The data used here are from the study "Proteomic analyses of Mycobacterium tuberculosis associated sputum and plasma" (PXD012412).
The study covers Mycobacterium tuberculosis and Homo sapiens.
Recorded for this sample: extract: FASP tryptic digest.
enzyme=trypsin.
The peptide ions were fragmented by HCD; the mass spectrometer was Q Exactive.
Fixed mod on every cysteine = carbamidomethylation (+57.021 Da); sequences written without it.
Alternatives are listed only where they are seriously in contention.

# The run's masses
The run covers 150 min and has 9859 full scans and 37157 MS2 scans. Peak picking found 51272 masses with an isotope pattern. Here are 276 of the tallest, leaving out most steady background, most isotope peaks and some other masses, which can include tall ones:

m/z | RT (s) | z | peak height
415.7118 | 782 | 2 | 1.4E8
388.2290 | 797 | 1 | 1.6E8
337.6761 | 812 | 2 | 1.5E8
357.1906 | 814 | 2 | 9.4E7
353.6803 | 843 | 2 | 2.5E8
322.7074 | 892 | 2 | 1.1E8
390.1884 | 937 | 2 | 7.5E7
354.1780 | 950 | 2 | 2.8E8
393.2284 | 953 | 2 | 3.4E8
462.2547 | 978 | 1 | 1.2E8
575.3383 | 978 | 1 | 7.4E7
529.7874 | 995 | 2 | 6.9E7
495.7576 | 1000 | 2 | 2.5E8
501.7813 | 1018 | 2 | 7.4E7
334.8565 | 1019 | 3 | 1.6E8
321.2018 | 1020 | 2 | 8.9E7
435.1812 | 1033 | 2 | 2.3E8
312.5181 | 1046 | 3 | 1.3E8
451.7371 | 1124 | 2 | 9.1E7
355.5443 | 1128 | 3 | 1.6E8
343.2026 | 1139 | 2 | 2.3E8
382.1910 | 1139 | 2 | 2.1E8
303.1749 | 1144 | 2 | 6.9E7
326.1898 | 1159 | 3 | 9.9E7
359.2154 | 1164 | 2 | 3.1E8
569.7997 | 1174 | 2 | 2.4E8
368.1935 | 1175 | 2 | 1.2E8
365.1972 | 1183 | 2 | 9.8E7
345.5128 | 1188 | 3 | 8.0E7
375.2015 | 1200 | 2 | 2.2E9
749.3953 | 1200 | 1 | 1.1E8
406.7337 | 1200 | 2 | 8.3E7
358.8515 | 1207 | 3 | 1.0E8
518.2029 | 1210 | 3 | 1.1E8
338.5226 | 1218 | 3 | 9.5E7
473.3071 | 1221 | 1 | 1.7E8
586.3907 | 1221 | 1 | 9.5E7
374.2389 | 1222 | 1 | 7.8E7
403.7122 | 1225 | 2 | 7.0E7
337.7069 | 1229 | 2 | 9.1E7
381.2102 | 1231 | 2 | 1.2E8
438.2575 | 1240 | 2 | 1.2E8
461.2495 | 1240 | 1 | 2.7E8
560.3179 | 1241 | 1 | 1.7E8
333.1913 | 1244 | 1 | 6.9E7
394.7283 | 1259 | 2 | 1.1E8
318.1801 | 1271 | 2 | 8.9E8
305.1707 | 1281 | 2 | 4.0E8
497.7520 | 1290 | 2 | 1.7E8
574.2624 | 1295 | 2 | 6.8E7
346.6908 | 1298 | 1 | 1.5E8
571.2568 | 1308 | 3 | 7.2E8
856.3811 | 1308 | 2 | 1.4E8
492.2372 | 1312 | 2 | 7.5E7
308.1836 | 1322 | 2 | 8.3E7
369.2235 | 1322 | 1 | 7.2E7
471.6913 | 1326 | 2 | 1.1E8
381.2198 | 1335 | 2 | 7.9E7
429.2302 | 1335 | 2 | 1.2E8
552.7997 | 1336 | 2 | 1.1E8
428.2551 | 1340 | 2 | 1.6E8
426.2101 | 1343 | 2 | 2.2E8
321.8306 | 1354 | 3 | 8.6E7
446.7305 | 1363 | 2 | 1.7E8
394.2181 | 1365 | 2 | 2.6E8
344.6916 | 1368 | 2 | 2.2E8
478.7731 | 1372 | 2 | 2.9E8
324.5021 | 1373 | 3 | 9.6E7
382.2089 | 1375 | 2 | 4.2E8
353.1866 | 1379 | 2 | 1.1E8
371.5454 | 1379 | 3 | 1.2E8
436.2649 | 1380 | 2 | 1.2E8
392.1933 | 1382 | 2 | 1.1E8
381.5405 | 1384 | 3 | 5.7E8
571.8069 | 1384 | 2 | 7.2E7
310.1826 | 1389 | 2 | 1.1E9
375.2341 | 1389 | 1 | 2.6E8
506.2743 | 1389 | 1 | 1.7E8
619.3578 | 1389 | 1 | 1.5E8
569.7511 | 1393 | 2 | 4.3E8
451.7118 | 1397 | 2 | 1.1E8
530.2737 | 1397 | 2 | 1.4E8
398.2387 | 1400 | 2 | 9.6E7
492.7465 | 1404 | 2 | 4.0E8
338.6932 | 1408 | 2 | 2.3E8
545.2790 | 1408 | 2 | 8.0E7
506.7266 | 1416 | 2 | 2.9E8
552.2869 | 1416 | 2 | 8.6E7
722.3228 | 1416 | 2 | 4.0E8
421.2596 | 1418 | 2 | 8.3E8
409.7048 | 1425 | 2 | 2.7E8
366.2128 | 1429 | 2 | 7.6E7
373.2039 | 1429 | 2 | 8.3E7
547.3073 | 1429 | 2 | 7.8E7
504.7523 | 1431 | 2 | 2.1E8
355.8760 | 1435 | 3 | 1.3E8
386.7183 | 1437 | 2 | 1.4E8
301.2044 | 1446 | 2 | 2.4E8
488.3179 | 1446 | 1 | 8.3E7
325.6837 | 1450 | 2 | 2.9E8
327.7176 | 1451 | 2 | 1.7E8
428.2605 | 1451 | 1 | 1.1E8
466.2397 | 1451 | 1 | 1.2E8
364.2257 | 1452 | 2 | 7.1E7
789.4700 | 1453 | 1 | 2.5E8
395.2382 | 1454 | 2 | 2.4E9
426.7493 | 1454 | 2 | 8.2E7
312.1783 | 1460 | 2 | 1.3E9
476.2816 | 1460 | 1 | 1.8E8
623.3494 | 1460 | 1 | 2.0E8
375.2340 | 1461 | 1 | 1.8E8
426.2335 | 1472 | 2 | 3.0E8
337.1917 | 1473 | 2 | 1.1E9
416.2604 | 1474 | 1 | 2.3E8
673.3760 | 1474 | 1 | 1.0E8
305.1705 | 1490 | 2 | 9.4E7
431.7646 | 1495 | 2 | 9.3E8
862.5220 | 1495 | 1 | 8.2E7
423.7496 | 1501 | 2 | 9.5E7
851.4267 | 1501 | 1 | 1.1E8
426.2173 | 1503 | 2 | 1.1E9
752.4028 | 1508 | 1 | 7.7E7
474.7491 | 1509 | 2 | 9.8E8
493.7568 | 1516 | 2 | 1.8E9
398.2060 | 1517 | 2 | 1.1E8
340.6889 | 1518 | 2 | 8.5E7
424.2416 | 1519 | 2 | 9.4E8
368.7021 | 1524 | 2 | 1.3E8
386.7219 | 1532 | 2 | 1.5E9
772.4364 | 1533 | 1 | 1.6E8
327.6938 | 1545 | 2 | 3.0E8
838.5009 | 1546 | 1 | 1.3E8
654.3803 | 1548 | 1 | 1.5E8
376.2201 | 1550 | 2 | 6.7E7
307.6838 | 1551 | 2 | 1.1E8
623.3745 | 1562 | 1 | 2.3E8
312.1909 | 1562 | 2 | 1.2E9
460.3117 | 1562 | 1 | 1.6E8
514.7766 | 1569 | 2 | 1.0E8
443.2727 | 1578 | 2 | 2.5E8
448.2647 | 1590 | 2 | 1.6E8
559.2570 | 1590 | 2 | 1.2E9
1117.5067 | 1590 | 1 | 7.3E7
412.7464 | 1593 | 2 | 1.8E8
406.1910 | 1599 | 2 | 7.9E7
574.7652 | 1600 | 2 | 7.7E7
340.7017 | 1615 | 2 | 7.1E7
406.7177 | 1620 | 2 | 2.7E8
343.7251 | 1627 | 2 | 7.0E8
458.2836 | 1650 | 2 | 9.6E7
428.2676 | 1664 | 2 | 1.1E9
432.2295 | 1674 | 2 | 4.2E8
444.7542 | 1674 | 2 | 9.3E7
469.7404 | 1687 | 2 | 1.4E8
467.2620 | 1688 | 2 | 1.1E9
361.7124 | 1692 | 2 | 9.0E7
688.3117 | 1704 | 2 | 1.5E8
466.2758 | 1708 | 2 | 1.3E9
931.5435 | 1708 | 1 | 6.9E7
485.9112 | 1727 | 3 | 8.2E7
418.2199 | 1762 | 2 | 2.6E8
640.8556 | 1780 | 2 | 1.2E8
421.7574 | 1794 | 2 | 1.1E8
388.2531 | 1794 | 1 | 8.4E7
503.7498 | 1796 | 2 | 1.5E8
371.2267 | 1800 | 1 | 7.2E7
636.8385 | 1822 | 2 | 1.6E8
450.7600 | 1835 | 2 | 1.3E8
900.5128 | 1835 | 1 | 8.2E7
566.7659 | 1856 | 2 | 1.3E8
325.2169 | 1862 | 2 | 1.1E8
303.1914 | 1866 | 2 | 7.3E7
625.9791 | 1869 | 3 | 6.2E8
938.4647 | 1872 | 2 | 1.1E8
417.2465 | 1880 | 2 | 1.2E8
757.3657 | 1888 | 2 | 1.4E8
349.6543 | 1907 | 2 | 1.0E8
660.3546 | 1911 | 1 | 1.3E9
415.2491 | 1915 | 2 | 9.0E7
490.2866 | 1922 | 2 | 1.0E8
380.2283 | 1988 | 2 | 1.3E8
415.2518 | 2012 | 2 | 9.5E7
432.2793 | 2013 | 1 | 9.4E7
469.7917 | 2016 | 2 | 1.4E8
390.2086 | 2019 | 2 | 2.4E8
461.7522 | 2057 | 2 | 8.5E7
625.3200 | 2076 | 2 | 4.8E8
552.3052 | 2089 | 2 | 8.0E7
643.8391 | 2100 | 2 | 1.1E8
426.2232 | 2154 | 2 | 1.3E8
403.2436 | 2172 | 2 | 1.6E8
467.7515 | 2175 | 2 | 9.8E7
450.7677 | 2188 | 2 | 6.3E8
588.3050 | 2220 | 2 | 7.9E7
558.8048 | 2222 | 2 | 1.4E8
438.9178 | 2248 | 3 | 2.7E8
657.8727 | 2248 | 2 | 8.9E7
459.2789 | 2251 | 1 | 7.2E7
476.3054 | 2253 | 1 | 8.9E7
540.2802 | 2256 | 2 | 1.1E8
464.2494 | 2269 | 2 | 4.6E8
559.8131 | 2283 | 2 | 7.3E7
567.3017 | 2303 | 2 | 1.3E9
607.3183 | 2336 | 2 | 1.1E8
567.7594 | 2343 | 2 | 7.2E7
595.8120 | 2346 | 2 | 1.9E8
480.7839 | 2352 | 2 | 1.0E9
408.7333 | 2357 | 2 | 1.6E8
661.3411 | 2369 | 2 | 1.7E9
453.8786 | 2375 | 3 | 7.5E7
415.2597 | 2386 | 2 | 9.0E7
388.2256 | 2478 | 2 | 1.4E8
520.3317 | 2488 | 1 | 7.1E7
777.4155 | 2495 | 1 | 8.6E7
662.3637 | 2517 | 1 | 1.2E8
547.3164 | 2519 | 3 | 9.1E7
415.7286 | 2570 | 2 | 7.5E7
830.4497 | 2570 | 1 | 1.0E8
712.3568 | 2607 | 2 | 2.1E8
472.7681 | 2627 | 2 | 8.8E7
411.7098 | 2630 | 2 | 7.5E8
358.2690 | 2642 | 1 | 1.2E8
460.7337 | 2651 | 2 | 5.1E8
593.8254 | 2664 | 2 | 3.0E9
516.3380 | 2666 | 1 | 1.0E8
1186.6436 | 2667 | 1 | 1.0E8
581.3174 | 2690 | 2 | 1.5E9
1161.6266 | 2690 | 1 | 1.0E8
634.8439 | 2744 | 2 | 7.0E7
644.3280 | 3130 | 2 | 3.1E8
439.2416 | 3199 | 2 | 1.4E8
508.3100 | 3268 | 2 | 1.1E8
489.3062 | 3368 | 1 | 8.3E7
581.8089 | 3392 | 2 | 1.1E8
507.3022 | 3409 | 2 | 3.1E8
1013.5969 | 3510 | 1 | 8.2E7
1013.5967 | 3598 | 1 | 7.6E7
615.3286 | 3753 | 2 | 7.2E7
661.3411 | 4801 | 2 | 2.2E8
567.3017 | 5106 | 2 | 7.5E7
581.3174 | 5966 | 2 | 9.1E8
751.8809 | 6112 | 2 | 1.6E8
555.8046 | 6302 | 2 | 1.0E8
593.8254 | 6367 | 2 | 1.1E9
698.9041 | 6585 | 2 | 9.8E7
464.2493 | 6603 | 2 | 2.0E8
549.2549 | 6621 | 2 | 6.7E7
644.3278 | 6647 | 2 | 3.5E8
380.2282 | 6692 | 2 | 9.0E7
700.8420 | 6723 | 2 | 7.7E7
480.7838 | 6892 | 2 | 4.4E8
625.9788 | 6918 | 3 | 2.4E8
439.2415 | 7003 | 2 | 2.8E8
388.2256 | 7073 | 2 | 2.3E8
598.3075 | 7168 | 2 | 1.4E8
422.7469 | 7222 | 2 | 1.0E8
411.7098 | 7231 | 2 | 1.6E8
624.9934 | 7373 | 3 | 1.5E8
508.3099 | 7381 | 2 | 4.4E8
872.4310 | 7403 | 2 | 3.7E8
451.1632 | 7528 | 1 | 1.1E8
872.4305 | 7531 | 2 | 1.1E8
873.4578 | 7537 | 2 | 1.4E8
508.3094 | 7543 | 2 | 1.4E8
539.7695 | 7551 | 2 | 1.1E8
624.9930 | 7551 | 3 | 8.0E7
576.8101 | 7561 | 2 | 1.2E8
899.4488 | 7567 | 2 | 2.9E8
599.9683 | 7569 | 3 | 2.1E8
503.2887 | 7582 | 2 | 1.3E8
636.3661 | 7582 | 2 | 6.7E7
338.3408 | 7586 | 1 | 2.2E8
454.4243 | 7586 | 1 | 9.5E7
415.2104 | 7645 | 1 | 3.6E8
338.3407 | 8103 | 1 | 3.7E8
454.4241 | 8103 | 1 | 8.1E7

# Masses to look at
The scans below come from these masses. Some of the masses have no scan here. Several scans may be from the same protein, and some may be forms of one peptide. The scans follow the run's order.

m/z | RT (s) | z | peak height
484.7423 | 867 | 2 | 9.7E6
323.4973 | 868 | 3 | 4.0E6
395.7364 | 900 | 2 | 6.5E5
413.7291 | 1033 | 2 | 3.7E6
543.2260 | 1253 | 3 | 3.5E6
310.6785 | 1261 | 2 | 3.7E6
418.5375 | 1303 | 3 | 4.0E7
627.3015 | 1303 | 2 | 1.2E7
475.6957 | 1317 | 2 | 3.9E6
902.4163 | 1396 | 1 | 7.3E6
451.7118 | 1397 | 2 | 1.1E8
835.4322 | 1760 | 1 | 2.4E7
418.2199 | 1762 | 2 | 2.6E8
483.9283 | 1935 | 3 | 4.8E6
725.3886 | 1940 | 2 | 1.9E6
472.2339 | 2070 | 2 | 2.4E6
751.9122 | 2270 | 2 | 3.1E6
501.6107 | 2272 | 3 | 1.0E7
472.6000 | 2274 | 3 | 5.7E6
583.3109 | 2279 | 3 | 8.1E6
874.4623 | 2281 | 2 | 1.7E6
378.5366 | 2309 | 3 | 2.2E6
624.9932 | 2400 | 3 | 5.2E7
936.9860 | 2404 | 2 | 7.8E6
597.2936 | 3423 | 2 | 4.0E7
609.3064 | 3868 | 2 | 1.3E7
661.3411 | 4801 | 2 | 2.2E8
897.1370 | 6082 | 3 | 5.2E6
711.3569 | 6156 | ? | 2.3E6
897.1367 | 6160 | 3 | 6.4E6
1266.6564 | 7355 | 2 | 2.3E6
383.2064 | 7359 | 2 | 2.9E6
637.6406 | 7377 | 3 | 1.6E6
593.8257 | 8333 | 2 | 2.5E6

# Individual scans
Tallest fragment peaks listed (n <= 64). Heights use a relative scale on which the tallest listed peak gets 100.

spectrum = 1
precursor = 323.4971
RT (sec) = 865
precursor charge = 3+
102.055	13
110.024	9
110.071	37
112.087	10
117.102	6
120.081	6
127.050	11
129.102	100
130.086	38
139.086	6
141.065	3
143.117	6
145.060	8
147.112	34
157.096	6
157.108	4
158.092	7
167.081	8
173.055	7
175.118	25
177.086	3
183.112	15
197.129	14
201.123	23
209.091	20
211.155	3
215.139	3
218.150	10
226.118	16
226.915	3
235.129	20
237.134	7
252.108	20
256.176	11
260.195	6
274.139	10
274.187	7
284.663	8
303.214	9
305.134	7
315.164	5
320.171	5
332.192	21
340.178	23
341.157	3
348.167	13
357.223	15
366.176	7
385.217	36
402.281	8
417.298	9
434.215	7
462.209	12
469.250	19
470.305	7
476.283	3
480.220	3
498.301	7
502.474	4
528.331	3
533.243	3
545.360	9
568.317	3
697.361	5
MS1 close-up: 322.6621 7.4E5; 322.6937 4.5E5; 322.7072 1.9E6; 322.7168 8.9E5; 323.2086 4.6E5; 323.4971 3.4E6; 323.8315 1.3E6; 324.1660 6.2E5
What each peak is:
  129.10 y_1-H2O
  130.09 y_1-NH3
  110.07 immonium H
  147.11 y_1
  201.12 y_2-NH3
  340.18 y_6-H2O++
  332.19 y_3
  235.13 y_4++
  469.25 y_4
  102.06 immonium E
  348.17 int. EVH-H2O
  218.15 y_2
  284.66 y_5++
  145.06 a_2
  173.06 b_2
  366.18 int. EVH
  315.16 y_3-NH3
  697.36 y_6
  568.32 y_5
  480.22 int. EVHN
Assignment: DGVEVHNAK, 99%

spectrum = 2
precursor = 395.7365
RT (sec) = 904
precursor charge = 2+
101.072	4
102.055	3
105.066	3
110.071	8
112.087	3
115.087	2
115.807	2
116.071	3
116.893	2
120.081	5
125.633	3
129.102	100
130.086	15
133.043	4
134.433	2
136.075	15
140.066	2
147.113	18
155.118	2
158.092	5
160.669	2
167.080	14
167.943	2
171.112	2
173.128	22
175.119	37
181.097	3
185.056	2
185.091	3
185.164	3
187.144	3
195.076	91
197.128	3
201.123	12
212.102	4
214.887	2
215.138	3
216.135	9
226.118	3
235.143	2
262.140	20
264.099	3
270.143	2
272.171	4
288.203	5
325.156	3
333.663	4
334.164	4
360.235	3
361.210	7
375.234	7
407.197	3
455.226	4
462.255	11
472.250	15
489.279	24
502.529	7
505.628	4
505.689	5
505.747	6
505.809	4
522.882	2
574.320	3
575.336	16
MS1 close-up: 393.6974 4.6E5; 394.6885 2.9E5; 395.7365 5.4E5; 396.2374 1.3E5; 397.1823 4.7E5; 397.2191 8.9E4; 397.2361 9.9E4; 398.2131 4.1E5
What each peak is:
  129.10 y_1-H2O
  262.14 y_2
  147.11 y_1
  575.34 y_5
  130.09 y_1-NH3
  462.26 y_4
  216.14 b_2
  361.21 y_3
Assignment: SKLTVDK, 98%

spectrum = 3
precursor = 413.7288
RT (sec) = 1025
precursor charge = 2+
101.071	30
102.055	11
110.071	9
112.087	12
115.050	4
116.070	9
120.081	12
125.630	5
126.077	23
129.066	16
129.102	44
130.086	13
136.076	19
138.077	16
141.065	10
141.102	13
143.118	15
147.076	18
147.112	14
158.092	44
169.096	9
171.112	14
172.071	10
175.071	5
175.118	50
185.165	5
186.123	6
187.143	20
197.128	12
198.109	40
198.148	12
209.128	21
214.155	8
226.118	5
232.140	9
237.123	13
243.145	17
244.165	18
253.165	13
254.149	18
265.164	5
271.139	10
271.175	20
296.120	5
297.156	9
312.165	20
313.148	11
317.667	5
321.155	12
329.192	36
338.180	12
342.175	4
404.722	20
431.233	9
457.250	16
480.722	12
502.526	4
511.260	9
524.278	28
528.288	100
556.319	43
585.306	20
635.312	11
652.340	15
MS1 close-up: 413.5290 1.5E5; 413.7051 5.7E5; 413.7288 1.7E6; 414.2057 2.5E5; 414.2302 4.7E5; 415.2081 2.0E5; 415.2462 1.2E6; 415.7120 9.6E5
What each peak is:
  175.12 y_1
  158.09 y_1-NH3
  556.32 y_5
  329.19 y_3
  101.07 immonium Q
  312.17 y_3-NH3
  404.72 parent-H2O++
  243.15 a_4
  457.25 y_4
  652.34 b_8
  112.09 immonium R-NH3
  635.31 b_8-NH3
  271.14 b_4
  172.07 b_3
  232.14 y_2
  115.05 b_2
Assignment: GGGVVQPGR, 99%

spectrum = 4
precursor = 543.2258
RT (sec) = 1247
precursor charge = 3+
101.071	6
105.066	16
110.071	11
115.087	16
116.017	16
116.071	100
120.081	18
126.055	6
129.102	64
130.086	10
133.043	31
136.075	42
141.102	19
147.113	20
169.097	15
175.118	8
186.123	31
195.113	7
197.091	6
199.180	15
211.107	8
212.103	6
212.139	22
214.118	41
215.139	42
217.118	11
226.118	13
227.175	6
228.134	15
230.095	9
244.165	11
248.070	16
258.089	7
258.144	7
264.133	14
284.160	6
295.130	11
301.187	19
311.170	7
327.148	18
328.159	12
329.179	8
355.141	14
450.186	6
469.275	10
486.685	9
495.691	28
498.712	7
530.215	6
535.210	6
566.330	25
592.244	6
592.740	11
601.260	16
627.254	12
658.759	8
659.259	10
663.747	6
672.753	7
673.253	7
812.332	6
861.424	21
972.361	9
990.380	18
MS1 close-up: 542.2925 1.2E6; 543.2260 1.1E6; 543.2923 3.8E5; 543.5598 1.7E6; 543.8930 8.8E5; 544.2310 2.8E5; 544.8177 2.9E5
What each peak is:
  116.07 y_1
  133.04 immonium C(cam)
  495.69 b_8++
  990.38 b_8
  248.07 b_2
  169.10 y_2-H2O
  355.14 int. CPP
  110.07 immonium H
  592.74 b_10++
  486.69 b_8-H2O++
  972.36 b_8-H2O
  673.25 b_11++ isotope
  672.75 b_11++
  535.21 b_9-H2O++
  284.16 y_3
  592.24 b_5
  663.75 b_11-H2O++
  812.33 b_7-H2O
Assignment: SCDKTHTCPPCPAP, 85%; other, 15%

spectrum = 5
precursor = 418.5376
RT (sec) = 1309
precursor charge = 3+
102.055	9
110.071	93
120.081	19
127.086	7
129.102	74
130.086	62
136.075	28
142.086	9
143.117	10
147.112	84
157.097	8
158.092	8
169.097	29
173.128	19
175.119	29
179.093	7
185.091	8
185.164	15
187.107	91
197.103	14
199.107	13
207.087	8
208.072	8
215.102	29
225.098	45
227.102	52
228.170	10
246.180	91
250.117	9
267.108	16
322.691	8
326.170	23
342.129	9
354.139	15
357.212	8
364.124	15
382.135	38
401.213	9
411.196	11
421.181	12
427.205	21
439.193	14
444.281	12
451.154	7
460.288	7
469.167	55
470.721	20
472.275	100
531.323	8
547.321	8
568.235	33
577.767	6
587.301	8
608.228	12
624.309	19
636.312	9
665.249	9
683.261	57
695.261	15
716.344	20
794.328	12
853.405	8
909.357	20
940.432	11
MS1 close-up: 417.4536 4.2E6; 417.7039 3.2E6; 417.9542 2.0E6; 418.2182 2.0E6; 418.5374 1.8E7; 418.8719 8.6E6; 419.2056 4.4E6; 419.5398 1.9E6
What each peak is:
  472.28 y_4
  110.07 immonium H
  246.18 y_2
  187.11 a_2
  147.11 y_1
  129.10 y_1-H2O
  130.09 y_1-NH3
  469.17 int. SHED
  227.10 int. PE
  225.10 int. SH
  382.14 int. HED
  215.10 b_2
  326.17 int. PEV
  427.21 y_7++
  470.72 y_8++
  716.34 y_6
  267.11 int. HE
  354.14 int. SHE
  364.12 int. HED-H2O
  439.19 int. DVSH
  197.10 int. SH-CO
  199.11 int. PE-CO
  940.43 y_8
  228.17 y_2-H2O
  102.06 immonium E
  342.13 int. EDP
  357.21 y_3-H2O
  587.30 y_5
  853.41 y_7
  207.09 int. SH-H2O
  577.77 y_10++
Assignment: VDVSHEDPEVK, 99%

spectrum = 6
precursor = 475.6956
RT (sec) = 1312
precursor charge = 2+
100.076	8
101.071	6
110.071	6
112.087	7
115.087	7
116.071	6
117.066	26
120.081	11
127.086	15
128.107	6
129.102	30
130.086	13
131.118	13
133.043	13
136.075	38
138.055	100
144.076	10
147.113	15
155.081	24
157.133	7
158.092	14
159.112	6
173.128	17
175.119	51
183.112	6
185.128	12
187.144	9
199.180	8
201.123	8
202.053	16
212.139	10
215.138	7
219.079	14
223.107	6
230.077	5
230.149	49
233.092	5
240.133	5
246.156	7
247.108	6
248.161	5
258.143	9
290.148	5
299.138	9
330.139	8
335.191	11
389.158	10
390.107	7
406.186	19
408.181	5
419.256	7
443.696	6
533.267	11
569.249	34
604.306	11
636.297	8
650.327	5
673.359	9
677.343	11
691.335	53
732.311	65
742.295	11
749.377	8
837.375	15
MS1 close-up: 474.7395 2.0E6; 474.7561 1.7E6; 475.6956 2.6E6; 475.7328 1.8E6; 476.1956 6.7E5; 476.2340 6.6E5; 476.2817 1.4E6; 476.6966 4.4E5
What each peak is:
  732.31 y_5
  175.12 y_1
  136.08 immonium Y
  569.25 y_4
  155.08 b_2-CH4SO
  406.19 y_3
  219.08 b_2
  158.09 y_1-NH3
  133.04 immonium C(cam)
  389.16 y_3-NH3
  246.16 y_2
  112.09 immonium R-NH3
  443.70 parent-CH4SO++
Assignment: AM(ox)YYCAR, 99%

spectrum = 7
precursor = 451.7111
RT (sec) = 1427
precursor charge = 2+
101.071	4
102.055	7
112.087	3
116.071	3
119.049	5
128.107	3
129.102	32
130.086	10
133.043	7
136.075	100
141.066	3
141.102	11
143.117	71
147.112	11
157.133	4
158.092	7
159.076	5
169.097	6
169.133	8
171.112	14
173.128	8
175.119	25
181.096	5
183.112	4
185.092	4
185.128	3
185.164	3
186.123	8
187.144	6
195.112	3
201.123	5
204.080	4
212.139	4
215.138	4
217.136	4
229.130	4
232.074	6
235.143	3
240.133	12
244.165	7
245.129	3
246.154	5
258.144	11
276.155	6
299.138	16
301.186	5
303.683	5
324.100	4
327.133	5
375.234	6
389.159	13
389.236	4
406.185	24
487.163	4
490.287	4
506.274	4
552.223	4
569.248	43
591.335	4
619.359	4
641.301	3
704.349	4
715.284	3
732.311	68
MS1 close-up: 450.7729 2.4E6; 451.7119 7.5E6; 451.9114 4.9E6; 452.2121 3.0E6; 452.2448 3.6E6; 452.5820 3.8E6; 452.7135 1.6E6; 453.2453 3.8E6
What each peak is:
  136.08 immonium Y
  143.12 a_2
  732.31 y_5
  569.25 y_4
  175.12 y_1
  406.19 y_3
  299.14 int. YY-CO
  171.11 b_2
  389.16 y_3-NH3
  133.04 immonium C(cam)
  158.09 y_1-NH3
  232.07 int. CA
  246.15 y_2
  327.13 int. YY
  487.16 int. YYC
  204.08 int. CA-CO
  552.22 y_4-NH3
  324.10 int. YC
  229.13 y_2-NH3
  715.28 y_5-NH3
  112.09 immonium R-NH3
Assignment: AVYYCAR, 99%

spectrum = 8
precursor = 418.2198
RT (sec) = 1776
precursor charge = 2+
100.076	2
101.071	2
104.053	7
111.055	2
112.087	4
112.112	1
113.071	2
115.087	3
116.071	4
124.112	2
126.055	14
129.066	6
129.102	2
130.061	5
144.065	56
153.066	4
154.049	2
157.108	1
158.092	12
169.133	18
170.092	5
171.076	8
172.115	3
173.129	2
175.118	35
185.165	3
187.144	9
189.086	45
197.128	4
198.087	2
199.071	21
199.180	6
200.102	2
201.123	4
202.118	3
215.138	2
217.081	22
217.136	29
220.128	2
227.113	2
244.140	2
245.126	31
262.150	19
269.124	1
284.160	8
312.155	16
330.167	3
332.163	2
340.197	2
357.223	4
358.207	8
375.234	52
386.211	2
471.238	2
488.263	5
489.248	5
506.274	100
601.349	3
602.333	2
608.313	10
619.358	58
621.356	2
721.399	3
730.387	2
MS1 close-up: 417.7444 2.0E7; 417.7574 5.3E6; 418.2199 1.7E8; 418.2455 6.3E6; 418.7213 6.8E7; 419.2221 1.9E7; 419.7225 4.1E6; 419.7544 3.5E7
What each peak is:
  506.27 y_4
  619.36 y_5
  375.23 y_3
  189.09 a_2
  175.12 y_1
  245.13 y_2-NH3
  217.08 b_2
  199.07 b_2-H2O
  262.15 y_2
  312.16 b_3-H2O
  158.09 y_1-NH3
  187.14 int. TL-CO
  358.21 y_3-NH3
  104.05 immonium M
  489.25 y_4-NH3
  488.26 y_4-H2O
  201.12 int. IS
  357.22 y_3-H2O
  112.09 immonium R-NH3
  197.13 int. TL-H2O
  330.17 b_3
  601.35 y_5-H2O
  602.33 y_5-NH3
  332.16 int. MIS
  215.14 int. TL
  244.14 y_2-H2O
  173.13 int. IS-CO
  157.11 y_1-H2O
Assignment: DTLMISR, 99%

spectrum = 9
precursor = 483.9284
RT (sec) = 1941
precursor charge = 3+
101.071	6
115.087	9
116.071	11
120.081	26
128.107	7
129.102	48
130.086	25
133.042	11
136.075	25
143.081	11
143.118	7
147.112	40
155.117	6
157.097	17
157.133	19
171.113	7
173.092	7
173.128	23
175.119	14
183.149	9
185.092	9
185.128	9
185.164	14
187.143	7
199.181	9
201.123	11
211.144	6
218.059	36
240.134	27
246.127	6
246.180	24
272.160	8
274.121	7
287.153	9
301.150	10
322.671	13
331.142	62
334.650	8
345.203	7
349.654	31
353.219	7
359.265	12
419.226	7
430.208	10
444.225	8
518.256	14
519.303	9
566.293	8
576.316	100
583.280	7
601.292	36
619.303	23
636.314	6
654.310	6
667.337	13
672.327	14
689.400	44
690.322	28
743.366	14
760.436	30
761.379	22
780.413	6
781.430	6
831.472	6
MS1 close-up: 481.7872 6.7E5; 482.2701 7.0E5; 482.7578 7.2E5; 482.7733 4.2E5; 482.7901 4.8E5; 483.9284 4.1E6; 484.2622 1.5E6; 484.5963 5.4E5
What each peak is:
  576.32 y_5
  331.14 int. LGC
  129.10 y_1-H2O
  689.40 y_6
  147.11 y_1
  601.29 b_7-H2O
  760.44 y_7
  130.09 y_1-NH3
  246.18 y_2
  619.30 b_7
  761.38 b_9
  743.37 b_9-H2O
  518.26 b_6
  672.33 b_8-H2O
  359.27 y_3
  133.04 immonium C(cam)
  430.21 int. GCLV
  301.15 b_7-H2O++
  444.23 int. LGCL
  345.20 y_6++
  831.47 y_8
Assignment: KSTSGGTAALGCLVK, 99%

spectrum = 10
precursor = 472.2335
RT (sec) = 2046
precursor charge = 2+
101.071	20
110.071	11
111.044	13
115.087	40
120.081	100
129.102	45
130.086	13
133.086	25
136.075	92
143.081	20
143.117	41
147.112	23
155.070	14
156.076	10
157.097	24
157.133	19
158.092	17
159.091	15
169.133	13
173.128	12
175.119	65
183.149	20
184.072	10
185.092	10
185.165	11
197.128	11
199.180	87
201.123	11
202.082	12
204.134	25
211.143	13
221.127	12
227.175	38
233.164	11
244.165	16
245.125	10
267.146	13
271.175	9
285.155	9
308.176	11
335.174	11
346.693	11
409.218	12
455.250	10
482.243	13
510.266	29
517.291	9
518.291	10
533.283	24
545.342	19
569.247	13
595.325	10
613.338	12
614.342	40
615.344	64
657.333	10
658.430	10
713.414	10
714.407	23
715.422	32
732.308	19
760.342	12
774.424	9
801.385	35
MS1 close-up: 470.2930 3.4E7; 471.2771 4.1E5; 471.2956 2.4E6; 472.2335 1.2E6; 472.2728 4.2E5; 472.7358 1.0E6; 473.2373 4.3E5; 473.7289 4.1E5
What each peak is:
  120.08 immonium F
  175.12 y_1
  115.09 a_2
  801.39 y_7
  510.27 y_4
  143.08 b_2
  158.09 y_1-NH3
  409.22 y_3
  245.13 y_2-NH3
  657.33 y_5
Assignment: AASGFTFSR, 99%

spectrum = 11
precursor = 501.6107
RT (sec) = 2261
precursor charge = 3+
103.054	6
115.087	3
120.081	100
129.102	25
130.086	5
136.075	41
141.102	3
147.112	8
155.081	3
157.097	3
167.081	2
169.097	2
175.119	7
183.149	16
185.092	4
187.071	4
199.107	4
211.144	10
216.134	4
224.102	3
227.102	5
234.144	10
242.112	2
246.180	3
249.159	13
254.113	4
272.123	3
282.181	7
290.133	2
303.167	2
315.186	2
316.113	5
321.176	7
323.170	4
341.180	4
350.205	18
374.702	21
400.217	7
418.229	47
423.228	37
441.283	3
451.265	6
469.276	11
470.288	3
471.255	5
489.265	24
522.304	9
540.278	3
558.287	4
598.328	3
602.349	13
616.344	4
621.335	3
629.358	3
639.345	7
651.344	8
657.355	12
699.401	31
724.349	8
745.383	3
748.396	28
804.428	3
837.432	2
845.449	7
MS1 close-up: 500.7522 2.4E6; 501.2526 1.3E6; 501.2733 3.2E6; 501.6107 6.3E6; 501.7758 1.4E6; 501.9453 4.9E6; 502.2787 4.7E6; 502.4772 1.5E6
What each peak is:
  120.08 immonium F
  418.23 y_4
  699.40 y_7
  129.10 y_1-H2O
  489.27 y_5
  350.21 y_7++
  183.15 int. PL-CO
  602.35 y_6
  657.36 b_7
  234.14 y_2
  211.14 int. PL
  147.11 y_1
  639.35 b_7-H2O
  321.18 y_3
  282.18 int. PLA
  400.22 y_4-H2O
  471.26 b_5
  130.09 y_1-NH3
  558.29 b_6
  254.11 int. PSS-H2O
  185.09 int. PS
  216.13 y_2-H2O
  341.18 int. GPSV
  157.10 int. PS-CO
  540.28 b_6-H2O
  141.10 int. AP-CO
  224.10 int. GPS-H2O
  629.36 a_7
  804.43 b_8
  272.12 int. PSS
  155.08 int. GP
  303.17 y_3-H2O
  167.08 int. PS-H2O
  169.10 int. AP
  242.11 int. GPS
Assignment: STKGPSVFPLAPSSK, 99%

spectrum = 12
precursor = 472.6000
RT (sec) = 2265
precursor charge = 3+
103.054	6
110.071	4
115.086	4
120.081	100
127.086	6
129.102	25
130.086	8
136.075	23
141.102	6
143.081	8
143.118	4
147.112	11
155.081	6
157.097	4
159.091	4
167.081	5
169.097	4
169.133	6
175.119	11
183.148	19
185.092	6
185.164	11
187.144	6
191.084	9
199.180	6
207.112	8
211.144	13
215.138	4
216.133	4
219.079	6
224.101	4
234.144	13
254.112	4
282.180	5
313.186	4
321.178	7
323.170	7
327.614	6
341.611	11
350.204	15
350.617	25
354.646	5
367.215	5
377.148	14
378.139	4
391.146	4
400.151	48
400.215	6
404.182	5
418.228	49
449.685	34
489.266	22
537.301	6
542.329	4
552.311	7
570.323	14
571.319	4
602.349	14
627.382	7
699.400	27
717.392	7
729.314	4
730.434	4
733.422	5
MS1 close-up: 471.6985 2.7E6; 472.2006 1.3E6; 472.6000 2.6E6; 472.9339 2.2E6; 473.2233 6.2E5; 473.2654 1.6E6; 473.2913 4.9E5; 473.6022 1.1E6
Against scan 11, this peptide measures about 87.03 Da lighter. The two peak together, so the shorter may have broken off the longer in the ion source. The peaks in common include scan 11's y_1, y_2, y_3, y_4, y_5, y_6, y_7 and y_7++. Shifted by that mass: that scan's b_7 to 570.32 (b_6 here), b_8 to 717.39 (b_7 here).
What each peak is:
  120.08 immonium F
  418.23 y_4
  699.40 y_7
  129.10 y_1-H2O
  489.27 y_5
  183.15 int. PL-CO
  350.20 y_7++
  570.32 b_6
  602.35 y_6
  234.14 y_2
  211.14 int. PL
  147.11 y_1
  130.09 y_1-NH3
  717.39 b_7
  321.18 y_3
  552.31 b_6-H2O
  155.08 int. GP
  185.09 int. PS
  141.10 int. AP-CO
  400.22 y_4-H2O
  127.09 int. GP-CO
  282.18 int. PLA
  167.08 int. PS-H2O
  216.13 y_2-H2O
  157.10 int. PS-CO
  169.10 int. AP
  542.33 a_6
Assignment: TKGPSVFPLAPSSK, 99%

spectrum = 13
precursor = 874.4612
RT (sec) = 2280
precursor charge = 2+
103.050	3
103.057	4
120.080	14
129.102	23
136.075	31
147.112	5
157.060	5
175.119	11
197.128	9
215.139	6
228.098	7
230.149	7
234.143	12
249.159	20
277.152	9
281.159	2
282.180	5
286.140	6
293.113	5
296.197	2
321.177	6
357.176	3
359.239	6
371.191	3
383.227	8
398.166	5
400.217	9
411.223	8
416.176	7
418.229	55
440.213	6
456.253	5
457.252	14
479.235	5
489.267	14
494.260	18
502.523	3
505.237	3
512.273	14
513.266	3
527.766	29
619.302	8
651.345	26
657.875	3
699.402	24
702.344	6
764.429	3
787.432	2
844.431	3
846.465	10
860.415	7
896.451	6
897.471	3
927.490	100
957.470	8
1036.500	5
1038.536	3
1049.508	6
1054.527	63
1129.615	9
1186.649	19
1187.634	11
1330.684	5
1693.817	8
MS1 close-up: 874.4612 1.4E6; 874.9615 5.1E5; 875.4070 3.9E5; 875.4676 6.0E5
Compared with scan 11, this peptide measures about 245.10 Da heavier. Shared peaks include scan 11's y_1, y_2, y_3, y_4, y_5 and y_7. Moved by the same mass: scan 11's b_8 to 1049.51 (b_11 here).
What each peak is:
  418.23 y_4
  699.40 y_7
  129.10 y_1-H2O
  1186.65 y_12
  120.08 immonium F
  489.27 y_5
  234.14 y_2
  846.47 y_8
  1129.62 y_11
  400.22 y_4-H2O
  619.30 b_7
  228.10 b_3-H2O
  416.18 b_5-H2O
  1049.51 b_11
  321.18 y_3
  157.06 b_2-H2O
  282.18 int. PLA
  147.11 y_1
  1330.68 b_14
  657.88 y_13++
  787.43 y_16++
Assignment: SSASTKGPSVFPLAPSSK, 99%

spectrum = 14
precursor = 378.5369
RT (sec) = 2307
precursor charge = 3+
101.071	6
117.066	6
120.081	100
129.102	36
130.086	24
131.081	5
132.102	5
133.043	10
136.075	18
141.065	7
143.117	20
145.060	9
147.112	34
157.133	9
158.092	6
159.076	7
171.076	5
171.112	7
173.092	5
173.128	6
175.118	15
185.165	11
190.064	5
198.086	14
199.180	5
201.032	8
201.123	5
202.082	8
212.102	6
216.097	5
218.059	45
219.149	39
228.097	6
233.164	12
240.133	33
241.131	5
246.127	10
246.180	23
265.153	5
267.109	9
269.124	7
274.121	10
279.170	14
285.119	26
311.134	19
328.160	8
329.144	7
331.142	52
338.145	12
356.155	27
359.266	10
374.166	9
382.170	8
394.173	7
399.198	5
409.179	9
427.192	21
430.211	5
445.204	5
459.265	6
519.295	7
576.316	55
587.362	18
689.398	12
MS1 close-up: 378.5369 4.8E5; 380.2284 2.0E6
Against scan 9, the neutral mass is about 316.17 Da lighter. The peaks in common include that scan's y_1, y_2, y_3, y_5 and y_6. Shifted by that mass: that scan's b_6 to 202.08 (b_3 here), b_9 to 445.20 (b_6 here).
What each peak is:
  576.32 y_5
  331.14 int. LGC
  129.10 y_1-H2O
  147.11 y_1
  356.16 b_5-H2O
  285.12 b_4-H2O
  130.09 y_1-NH3
  246.18 y_2
  427.19 b_6-H2O
  198.09 int. GGT-H2O
  689.40 y_6
  359.27 y_3
  133.04 immonium C(cam)
  374.17 b_5
  145.06 b_2
  202.08 b_3
  519.30 y_4
  117.07 a_2
  430.21 int. GCLV
  445.20 b_6
  216.10 int. GGT
Assignment: SGGTAALGCLVK, 99%

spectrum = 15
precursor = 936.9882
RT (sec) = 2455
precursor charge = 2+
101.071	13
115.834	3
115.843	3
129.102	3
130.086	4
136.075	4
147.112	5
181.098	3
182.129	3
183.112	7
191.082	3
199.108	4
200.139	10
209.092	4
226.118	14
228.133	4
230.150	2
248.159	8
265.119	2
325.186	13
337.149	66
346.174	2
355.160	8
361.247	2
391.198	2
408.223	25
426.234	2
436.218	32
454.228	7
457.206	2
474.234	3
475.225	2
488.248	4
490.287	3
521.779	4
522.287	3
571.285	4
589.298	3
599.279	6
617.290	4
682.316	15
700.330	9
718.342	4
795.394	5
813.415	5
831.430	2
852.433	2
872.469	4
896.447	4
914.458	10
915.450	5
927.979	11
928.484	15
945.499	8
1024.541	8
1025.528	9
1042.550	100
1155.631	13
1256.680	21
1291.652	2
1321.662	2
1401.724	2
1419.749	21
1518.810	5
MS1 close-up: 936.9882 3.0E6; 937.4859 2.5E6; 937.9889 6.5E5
What each peak is:
  1042.55 y_9
  337.15 b_3-H2O
  436.22 b_4-H2O
  1419.75 y_12
  1256.68 y_11
  682.32 int. PPSRDE
  928.48 b_8
  226.12 int. PQ
  101.07 immonium Q
  1155.63 y_10
  325.19 int. PQV
  927.98 parent-H2O++
  200.14 int. QV-CO
  700.33 b_6-H2O
  1025.53 b_9
  355.16 b_3
  945.50 y_8
  248.16 y_2
  1024.54 y_9-H2O
  454.23 b_4
  599.28 b_5-H2O
  1518.81 y_13
  813.42 b_14++
  147.11 y_1
  130.09 y_1-NH3
  209.09 b_2-H2O
  521.78 y_9++
  199.11 a_2
  718.34 b_6
  136.08 immonium Y
  872.47 y_15++
  617.29 b_5
  228.13 int. QV
  488.25 int. PQVY
  129.10 y_1-H2O
  490.29 y_4
  589.30 a_5
  831.43 b_7
  426.23 a_4
  265.12 int. YT
  391.20 int. QVY
  1401.72 y_12-H2O
  230.15 y_2-H2O
  361.25 y_3
Assignment: EPQVYTLPPSRDELTK, 99%

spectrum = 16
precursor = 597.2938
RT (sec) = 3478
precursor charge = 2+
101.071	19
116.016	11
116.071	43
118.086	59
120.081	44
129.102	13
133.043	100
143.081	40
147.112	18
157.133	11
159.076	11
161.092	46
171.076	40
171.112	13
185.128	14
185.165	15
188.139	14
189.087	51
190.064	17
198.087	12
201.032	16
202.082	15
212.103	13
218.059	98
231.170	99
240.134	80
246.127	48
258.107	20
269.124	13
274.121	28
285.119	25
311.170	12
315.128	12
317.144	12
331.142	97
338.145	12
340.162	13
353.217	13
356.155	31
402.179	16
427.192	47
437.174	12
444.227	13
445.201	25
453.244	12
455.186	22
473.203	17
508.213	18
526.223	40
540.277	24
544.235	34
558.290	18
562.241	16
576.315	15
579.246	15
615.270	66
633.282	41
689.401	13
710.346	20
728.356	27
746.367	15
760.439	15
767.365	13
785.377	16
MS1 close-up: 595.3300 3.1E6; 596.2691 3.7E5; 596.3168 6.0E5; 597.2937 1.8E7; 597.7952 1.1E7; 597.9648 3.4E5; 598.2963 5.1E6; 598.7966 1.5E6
What each peak is:
  133.04 immonium C(cam)
  231.17 y_2
  331.14 int. LGC
  615.27 b_8-H2O
  118.09 y_1
  189.09 b_2
  161.09 a_2
  633.28 b_8
  171.08 b_2-H2O
  544.24 b_7-H2O
  728.36 b_9-H2O
  258.11 b_3-H2O
  473.20 b_6-H2O
  402.18 int. ALGC
  562.24 b_7
  785.38 b_10-H2O
  202.08 int. SGG
  746.37 b_9
  444.23 int. LGCL
  315.13 b_4-H2O
Assignment: STSGGTAALGCLV, 99%

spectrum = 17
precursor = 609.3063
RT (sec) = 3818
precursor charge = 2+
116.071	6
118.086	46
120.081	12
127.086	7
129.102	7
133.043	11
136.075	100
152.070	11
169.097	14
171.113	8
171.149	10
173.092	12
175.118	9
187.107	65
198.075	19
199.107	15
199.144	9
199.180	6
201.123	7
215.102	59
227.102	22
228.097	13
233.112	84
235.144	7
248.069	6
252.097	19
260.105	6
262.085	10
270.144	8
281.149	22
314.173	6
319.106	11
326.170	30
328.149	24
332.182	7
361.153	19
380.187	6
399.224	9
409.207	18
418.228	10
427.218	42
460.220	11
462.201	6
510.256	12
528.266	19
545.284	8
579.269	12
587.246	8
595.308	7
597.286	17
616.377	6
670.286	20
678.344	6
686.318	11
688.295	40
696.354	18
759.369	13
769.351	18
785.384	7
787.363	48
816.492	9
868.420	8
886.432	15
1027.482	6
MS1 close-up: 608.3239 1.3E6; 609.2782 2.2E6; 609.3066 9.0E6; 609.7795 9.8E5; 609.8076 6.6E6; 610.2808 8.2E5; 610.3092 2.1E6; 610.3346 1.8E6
What each peak is:
  233.11 y_2
  215.10 y_2-H2O
  787.36 b_7
  118.09 y_1
  427.22 b_4
  688.30 b_6
  326.17 int. PEV
  328.15 b_3
  227.10 int. PE
  670.29 b_6-H2O
  528.27 b_5
  361.15 int. VTC
  769.35 b_7-H2O
  409.21 b_4-H2O
  199.11 b_2
  886.43 b_8
  759.37 a_7
  510.26 b_5-H2O
  460.22 int. VTCV
  133.04 immonium C(cam)
  686.32 int. PEVTCV
  171.15 int. VV-CO
  262.09 int. TC
  199.14 int. VV
  399.22 a_4
  587.25 int. PEVTC
  171.11 a_2
  868.42 b_8-H2O
  332.18 y_3
  201.12 int. VT
  314.17 y_3-H2O
  260.11 int. CV
Assignment: TPEVTCVVVDV, 99%

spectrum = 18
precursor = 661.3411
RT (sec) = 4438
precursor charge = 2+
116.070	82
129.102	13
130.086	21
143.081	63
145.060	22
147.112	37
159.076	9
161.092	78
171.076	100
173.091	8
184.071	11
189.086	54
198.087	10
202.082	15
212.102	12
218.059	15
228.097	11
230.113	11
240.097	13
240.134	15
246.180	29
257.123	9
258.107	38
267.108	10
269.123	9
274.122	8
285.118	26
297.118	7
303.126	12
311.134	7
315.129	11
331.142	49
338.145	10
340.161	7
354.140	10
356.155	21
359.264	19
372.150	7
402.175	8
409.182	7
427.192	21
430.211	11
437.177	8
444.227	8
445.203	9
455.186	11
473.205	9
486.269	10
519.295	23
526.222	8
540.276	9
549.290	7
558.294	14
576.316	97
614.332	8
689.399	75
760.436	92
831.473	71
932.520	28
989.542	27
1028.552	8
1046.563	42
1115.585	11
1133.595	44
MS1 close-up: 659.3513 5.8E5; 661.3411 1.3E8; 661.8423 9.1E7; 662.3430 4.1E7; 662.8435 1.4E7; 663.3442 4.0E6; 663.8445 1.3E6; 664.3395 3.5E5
Relative to scan 16, this peptide measures about 128.09 Da heavier. Shared peaks include scan 16's b_2. Shifted by that mass: that scan's y_1 to 246.18 (y_2 here), y_2 to 359.26 (y_3 here).
What each peak is:
  171.08 b_2-H2O
  576.32 y_5
  760.44 y_7
  161.09 a_2
  689.40 y_6
  831.47 y_8
  143.08 int. AA
  189.09 b_2
  331.14 int. LGC
  1133.60 y_12
  1046.56 y_11
  258.11 b_3-H2O
  147.11 y_1
  246.18 y_2
  932.52 y_9
  989.54 y_10
  519.30 y_4
  145.06 int. SG
  130.09 y_1-NH3
  359.26 y_3
  218.06 int. GC
  202.08 int. SGG
  558.29 y_12-H2O++
  129.10 y_1-H2O
  303.13 int. TSGG
  212.10 int. GTA-H2O
  430.21 int. GCLV
  1115.59 y_12-H2O
  184.07 int. SGG-H2O
  230.11 int. GTA
  315.13 b_4-H2O
  486.27 y_10-H2O++
  159.08 int. GT
  274.12 int. CL
  173.09 int. TA
  444.23 int. LGCL
  1028.55 y_11-H2O
  372.15 b_5-H2O
Assignment: STSGGTAALGCLVK, 99%

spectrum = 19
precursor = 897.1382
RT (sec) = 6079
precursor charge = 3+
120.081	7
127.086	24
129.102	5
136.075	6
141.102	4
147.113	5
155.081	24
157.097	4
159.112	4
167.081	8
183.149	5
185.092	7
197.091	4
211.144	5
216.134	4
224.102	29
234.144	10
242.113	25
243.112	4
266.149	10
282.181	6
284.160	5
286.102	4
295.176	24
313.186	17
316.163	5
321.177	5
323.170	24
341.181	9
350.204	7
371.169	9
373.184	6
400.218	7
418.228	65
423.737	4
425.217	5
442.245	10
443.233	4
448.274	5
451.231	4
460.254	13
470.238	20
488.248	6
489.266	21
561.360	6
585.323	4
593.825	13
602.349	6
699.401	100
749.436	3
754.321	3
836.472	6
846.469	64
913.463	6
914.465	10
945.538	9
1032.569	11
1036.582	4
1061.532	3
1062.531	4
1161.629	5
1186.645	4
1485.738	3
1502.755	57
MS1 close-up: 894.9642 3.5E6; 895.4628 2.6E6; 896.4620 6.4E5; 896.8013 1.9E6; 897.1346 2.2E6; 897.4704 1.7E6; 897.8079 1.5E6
Compared with scan 13, the neutral mass is about 941.48 Da heavier. Shared peaks include scan 13's y_1, y_2, y_3, y_4, y_5, y_7, y_8 and y_12.
What each peak is:
  699.40 y_7
  418.23 y_4
  846.47 y_8
  224.10 int. GPS-H2O
  242.11 int. GPS
  155.08 int. GP
  127.09 int. GP-CO
  489.27 y_5
  593.83 y_12++
  1032.57 y_10
  266.15 int. PSV-H2O
  234.14 y_2
  341.18 int. GPSV
  945.54 y_9
  167.08 int. PS-H2O
  400.22 y_4-H2O
  120.08 immonium F
  185.09 int. PS
  350.20 y_7++
  602.35 y_6
  282.18 int. PLA
  321.18 y_3
  284.16 int. PSV
  183.15 int. PL-CO
  129.10 y_1-H2O
  211.14 int. PL
  147.11 y_1
  216.13 y_2-H2O
  423.74 y_8++
  157.10 int. PS-CO
  585.32 y_6-NH3
  1186.65 y_12
Assignment: WGQGTLVTVSSASTKGPSVFPLAPSSK, 90%

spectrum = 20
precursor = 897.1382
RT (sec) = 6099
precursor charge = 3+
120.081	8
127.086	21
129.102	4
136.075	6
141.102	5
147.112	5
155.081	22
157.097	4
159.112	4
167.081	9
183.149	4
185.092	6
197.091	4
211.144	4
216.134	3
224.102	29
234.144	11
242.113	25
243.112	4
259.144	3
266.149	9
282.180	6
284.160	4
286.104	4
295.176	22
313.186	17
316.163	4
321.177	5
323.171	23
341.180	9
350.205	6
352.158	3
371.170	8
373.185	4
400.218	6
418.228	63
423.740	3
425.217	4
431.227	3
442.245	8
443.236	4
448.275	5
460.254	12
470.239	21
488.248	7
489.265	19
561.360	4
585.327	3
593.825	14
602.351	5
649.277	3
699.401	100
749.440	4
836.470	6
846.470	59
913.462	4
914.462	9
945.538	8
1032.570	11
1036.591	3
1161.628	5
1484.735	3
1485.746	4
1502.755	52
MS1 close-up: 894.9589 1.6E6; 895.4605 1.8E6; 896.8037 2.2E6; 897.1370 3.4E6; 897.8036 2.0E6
The same precursor as scan 19 and at about the same time. Recurring here: that scan's y_6, y_7, y_7++, y_8, y_8++, y_9, y_10 and y_12++.
What each peak is:
  699.40 y_7
  418.23 y_4
  846.47 y_8
  224.10 int. GPS-H2O
  242.11 int. GPS
  155.08 int. GP
  127.09 int. GP-CO
  489.27 y_5
  593.83 y_12++
  234.14 y_2
  1032.57 y_10
  266.15 int. PSV-H2O
  341.18 int. GPSV
  167.08 int. PS-H2O
  945.54 y_9
  120.08 immonium F
  282.18 int. PLA
  350.21 y_7++
  185.09 int. PS
  400.22 y_4-H2O
  602.35 y_6
  147.11 y_1
  321.18 y_3
  129.10 y_1-H2O
  183.15 int. PL-CO
  211.14 int. PL
  157.10 int. PS-CO
  284.16 int. PSV
  216.13 y_2-H2O
  431.23 int. PSVF
  423.74 y_8++
  585.33 y_6-NH3
Assignment: WGQGTLVTVSSASTKGPSVFPLAPSSK, 90%

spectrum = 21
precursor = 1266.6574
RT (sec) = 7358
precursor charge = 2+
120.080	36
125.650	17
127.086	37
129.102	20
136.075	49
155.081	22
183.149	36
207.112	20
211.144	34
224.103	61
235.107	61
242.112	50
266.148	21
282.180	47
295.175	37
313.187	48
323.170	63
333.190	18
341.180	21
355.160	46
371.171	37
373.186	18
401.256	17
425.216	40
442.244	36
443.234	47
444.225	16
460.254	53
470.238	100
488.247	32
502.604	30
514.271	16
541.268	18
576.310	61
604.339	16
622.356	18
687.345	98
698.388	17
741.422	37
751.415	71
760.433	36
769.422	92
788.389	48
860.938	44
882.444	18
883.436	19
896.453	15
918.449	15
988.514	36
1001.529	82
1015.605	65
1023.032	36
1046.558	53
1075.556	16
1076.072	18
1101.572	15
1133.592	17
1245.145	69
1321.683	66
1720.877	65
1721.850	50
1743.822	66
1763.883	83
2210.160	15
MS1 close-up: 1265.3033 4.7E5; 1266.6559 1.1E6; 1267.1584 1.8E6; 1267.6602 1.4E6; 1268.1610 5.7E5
What each peak is:
  470.24 b_5-H2O
  769.42 b_8
  1763.88 y_18
  751.42 b_8-H2O
  1321.68 y_14
  323.17 b_4-H2O
  576.31 y_5
  224.10 b_3-H2O
  460.25 a_5
  1046.56 y_11
  242.11 b_3
  313.19 a_4
  282.18 int. PLA
  741.42 a_8
  127.09 a_2
  760.43 y_7
  1023.03 y_21++
  120.08 immonium F
  488.25 b_5
  155.08 b_2
  341.18 b_4
  129.10 y_1-H2O
  373.19 int. CLV
  882.44 y_18++
  1133.59 y_12
  698.39 b_7
  444.23 int. LGCL
Assignment: GPSVFPLAPSSK(carb)STSGGTAALGCLVK, 40%; other, 60%

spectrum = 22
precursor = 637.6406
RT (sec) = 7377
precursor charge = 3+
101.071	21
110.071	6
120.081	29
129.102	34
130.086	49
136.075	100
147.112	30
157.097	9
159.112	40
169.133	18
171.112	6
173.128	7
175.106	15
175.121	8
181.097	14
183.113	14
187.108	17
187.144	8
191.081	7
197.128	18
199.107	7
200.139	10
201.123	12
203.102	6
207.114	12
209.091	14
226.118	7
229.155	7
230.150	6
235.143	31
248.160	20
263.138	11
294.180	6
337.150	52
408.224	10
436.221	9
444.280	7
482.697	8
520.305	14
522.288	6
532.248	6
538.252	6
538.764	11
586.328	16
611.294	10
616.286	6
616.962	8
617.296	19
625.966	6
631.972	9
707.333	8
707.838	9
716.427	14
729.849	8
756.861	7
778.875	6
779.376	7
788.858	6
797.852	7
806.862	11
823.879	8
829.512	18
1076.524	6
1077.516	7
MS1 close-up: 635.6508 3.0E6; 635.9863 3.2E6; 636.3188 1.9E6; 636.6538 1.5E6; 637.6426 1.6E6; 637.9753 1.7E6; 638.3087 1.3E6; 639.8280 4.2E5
What each peak is:
  136.08 immonium Y
  337.15 b_3-H2O
  130.09 y_1-NH3
  129.10 y_1-H2O
  147.11 y_1
  101.07 immonium Q
  248.16 y_2
  617.30 b_5
  209.09 b_2-H2O
  631.97 parent-NH3+++
  436.22 b_4-H2O
  823.88 b_14-NH3++
  779.38 y_13++ isotope
  199.11 a_2
  778.88 y_13++
  230.15 y_2-H2O
  532.25 y_9-NH3++
Assignment: EPQVYTLPPSRDELTK plus a calcium ion in place of two protons (+37.947 Da), site not determined, 40%; other, 60%

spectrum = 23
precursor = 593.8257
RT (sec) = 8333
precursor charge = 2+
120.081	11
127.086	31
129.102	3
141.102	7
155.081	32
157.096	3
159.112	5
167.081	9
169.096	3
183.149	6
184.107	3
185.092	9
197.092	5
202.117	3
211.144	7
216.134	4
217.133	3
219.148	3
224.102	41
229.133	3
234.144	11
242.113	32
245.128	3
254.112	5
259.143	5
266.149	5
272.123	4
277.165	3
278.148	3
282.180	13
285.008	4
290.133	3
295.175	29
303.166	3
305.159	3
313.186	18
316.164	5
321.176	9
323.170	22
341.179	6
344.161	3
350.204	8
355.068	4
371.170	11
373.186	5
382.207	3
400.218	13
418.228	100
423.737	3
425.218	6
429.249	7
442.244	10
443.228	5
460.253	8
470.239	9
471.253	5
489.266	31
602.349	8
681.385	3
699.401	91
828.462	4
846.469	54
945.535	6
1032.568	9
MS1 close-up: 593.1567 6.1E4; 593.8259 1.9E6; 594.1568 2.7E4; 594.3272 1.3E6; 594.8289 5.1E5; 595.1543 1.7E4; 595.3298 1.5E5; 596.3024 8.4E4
Relative to scan 12, this peptide measures about 229.14 Da lighter. Recurring here: scan 12's y_2, y_3, y_4, y_5, y_6, y_7 and y_7++. Shifted by that mass: scan 12's b_6 to 341.18 (b_4 here).
What each peak is:
  418.23 y_4
  699.40 y_7
  846.47 y_8
  224.10 b_3-H2O
  155.08 b_2
  242.11 b_3
  127.09 a_2
  489.27 y_5
  323.17 b_4-H2O
  313.19 a_4
  282.18 int. PLA
  400.22 y_4-H2O
  234.14 y_2
  120.08 immonium F
  470.24 b_5-H2O
  167.08 int. PS-H2O
  1032.57 y_10
  185.09 int. PS
  321.18 y_3
  602.35 y_6
  350.20 y_7++
  141.10 int. AP-CO
  429.25 int. FPLA
  211.14 int. PL
  945.54 y_9
  183.15 int. PL-CO
  341.18 b_4
  471.25 y_5-H2O
  254.11 int. PSS-H2O
  828.46 y_8-H2O
  272.12 int. PSS
  216.13 y_2-H2O
  217.13 int. FP-CO
  129.10 y_1-H2O
  245.13 int. FP
  681.39 y_7-H2O
  423.74 y_8++
  157.10 int. PS-CO
  169.10 int. AP
  303.17 y_3-H2O
Assignment: GPSVFPLAPSSK, 99%

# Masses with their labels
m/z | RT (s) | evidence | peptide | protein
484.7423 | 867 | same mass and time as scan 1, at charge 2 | DGVEVHNAK | Immunoglobulin gamma-1 heavy chain (P0DOX5) (or a close relative)
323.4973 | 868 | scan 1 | DGVEVHNAK | Immunoglobulin gamma-1 heavy chain (P0DOX5) (or a close relative)
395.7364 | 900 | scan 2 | SKLTVDK | Immunoglobulin gamma-1 heavy chain (P0DOX5) (or a close relative)
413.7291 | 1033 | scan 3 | GGGVVQPGR | Immunoglobulin gamma-1 heavy chain (P0DOX5) (or a close relative)
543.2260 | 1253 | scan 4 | SCDKTHTCPPCPAP | Immunoglobulin gamma-1 heavy chain (P0DOX5) (or a close relative)
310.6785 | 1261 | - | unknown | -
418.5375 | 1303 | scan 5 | VDVSHEDPEVK | Immunoglobulin gamma-1 heavy chain (P0DOX5) (or a close relative)
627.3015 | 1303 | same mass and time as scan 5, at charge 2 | VDVSHEDPEVK | Immunoglobulin gamma-1 heavy chain (P0DOX5) (or a close relative)
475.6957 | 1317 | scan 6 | AM(ox)YYCAR | Immunoglobulin delta heavy chain (P0DOX3) (or a close relative)
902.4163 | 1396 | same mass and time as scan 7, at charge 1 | AVYYCAR | Immunoglobulin gamma-1 heavy chain (P0DOX5) (or a close relative)
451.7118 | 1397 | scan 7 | AVYYCAR | Immunoglobulin gamma-1 heavy chain (P0DOX5) (or a close relative)
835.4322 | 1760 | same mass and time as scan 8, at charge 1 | DTLMISR | Immunoglobulin gamma-1 heavy chain (P0DOX5) (or a close relative)
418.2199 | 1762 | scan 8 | DTLMISR | Immunoglobulin gamma-1 heavy chain (P0DOX5) (or a close relative)
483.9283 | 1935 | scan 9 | KSTSGGTAALGCLVK | Immunoglobulin gamma-1 heavy chain (P0DOX5) (or a close relative)
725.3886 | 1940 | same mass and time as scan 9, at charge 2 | KSTSGGTAALGCLVK | Immunoglobulin gamma-1 heavy chain (P0DOX5) (or a close relative)
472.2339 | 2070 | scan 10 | AASGFTFSR | Immunoglobulin gamma-1 heavy chain (P0DOX5)
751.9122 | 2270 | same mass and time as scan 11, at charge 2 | STKGPSVFPLAPSSK | Immunoglobulin gamma-1 heavy chain (P0DOX5) (or a close relative)
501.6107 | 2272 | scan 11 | STKGPSVFPLAPSSK | Immunoglobulin gamma-1 heavy chain (P0DOX5) (or a close relative)
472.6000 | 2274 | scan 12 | TKGPSVFPLAPSSK | Immunoglobulin gamma-1 heavy chain (P0DOX5) (or a close relative)
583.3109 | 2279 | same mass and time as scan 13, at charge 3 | SSASTKGPSVFPLAPSSK | Immunoglobulin gamma-1 heavy chain (P0DOX5)
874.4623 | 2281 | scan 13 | SSASTKGPSVFPLAPSSK | Immunoglobulin gamma-1 heavy chain (P0DOX5)
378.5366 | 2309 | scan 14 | SGGTAALGCLVK | Immunoglobulin gamma-1 heavy chain (P0DOX5) (or a close relative)
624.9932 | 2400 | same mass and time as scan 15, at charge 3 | EPQVYTLPPSRDELTK | Immunoglobulin gamma-1 heavy chain (P0DOX5) (or a close relative)
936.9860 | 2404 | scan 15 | EPQVYTLPPSRDELTK | Immunoglobulin gamma-1 heavy chain (P0DOX5) (or a close relative)
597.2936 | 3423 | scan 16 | STSGGTAALGCLV | Immunoglobulin gamma-1 heavy chain (P0DOX5) (or a close relative)
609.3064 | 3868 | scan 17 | TPEVTCVVVDV | Immunoglobulin gamma-1 heavy chain (P0DOX5) (or a close relative)
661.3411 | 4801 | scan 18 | STSGGTAALGCLVK | Immunoglobulin gamma-1 heavy chain (P0DOX5) (or a close relative)
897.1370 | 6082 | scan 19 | WGQGTLVTVSSASTKGPSVFPLAPSSK | Immunoglobulin gamma-1 heavy chain (P0DOX5)
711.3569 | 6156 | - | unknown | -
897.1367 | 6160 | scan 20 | WGQGTLVTVSSASTKGPSVFPLAPSSK | Immunoglobulin gamma-1 heavy chain (P0DOX5)
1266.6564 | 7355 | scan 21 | GPSVFPLAPSSK(carb)STSGGTAALGCLVK (only a guess) | Immunoglobulin gamma-1 heavy chain (P0DOX5) (or a close relative), if the peptide is right
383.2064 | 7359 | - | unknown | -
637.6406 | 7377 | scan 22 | EPQVYTLPPSRDELTK, carrying a calcium ion in place of two protons (+37.947 Da) at an undetermined site (only a guess) | Immunoglobulin gamma-1 heavy chain (P0DOX5) (or a close relative), if the peptide is right
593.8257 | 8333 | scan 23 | GPSVFPLAPSSK | Immunoglobulin gamma-1 heavy chain (P0DOX5) (or a close relative)

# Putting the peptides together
- Scans 1, 2, 3, 4, 5, 7, 8, 9, 10, 11, 12, 13, 14, 15, 16, 17, 18, 19, 20 and 23: 19 peptides of Immunoglobulin gamma-1 heavy chain (P0DOX5). These scans cover residues 8-16, 23-31, 92-98, 109-149, 221-234, 251-276, 282-290, 347-362 and 410-416 of its 449 residues. 16 of the peptides could also come from a close relative. Scans 21 and 22 may belong here too.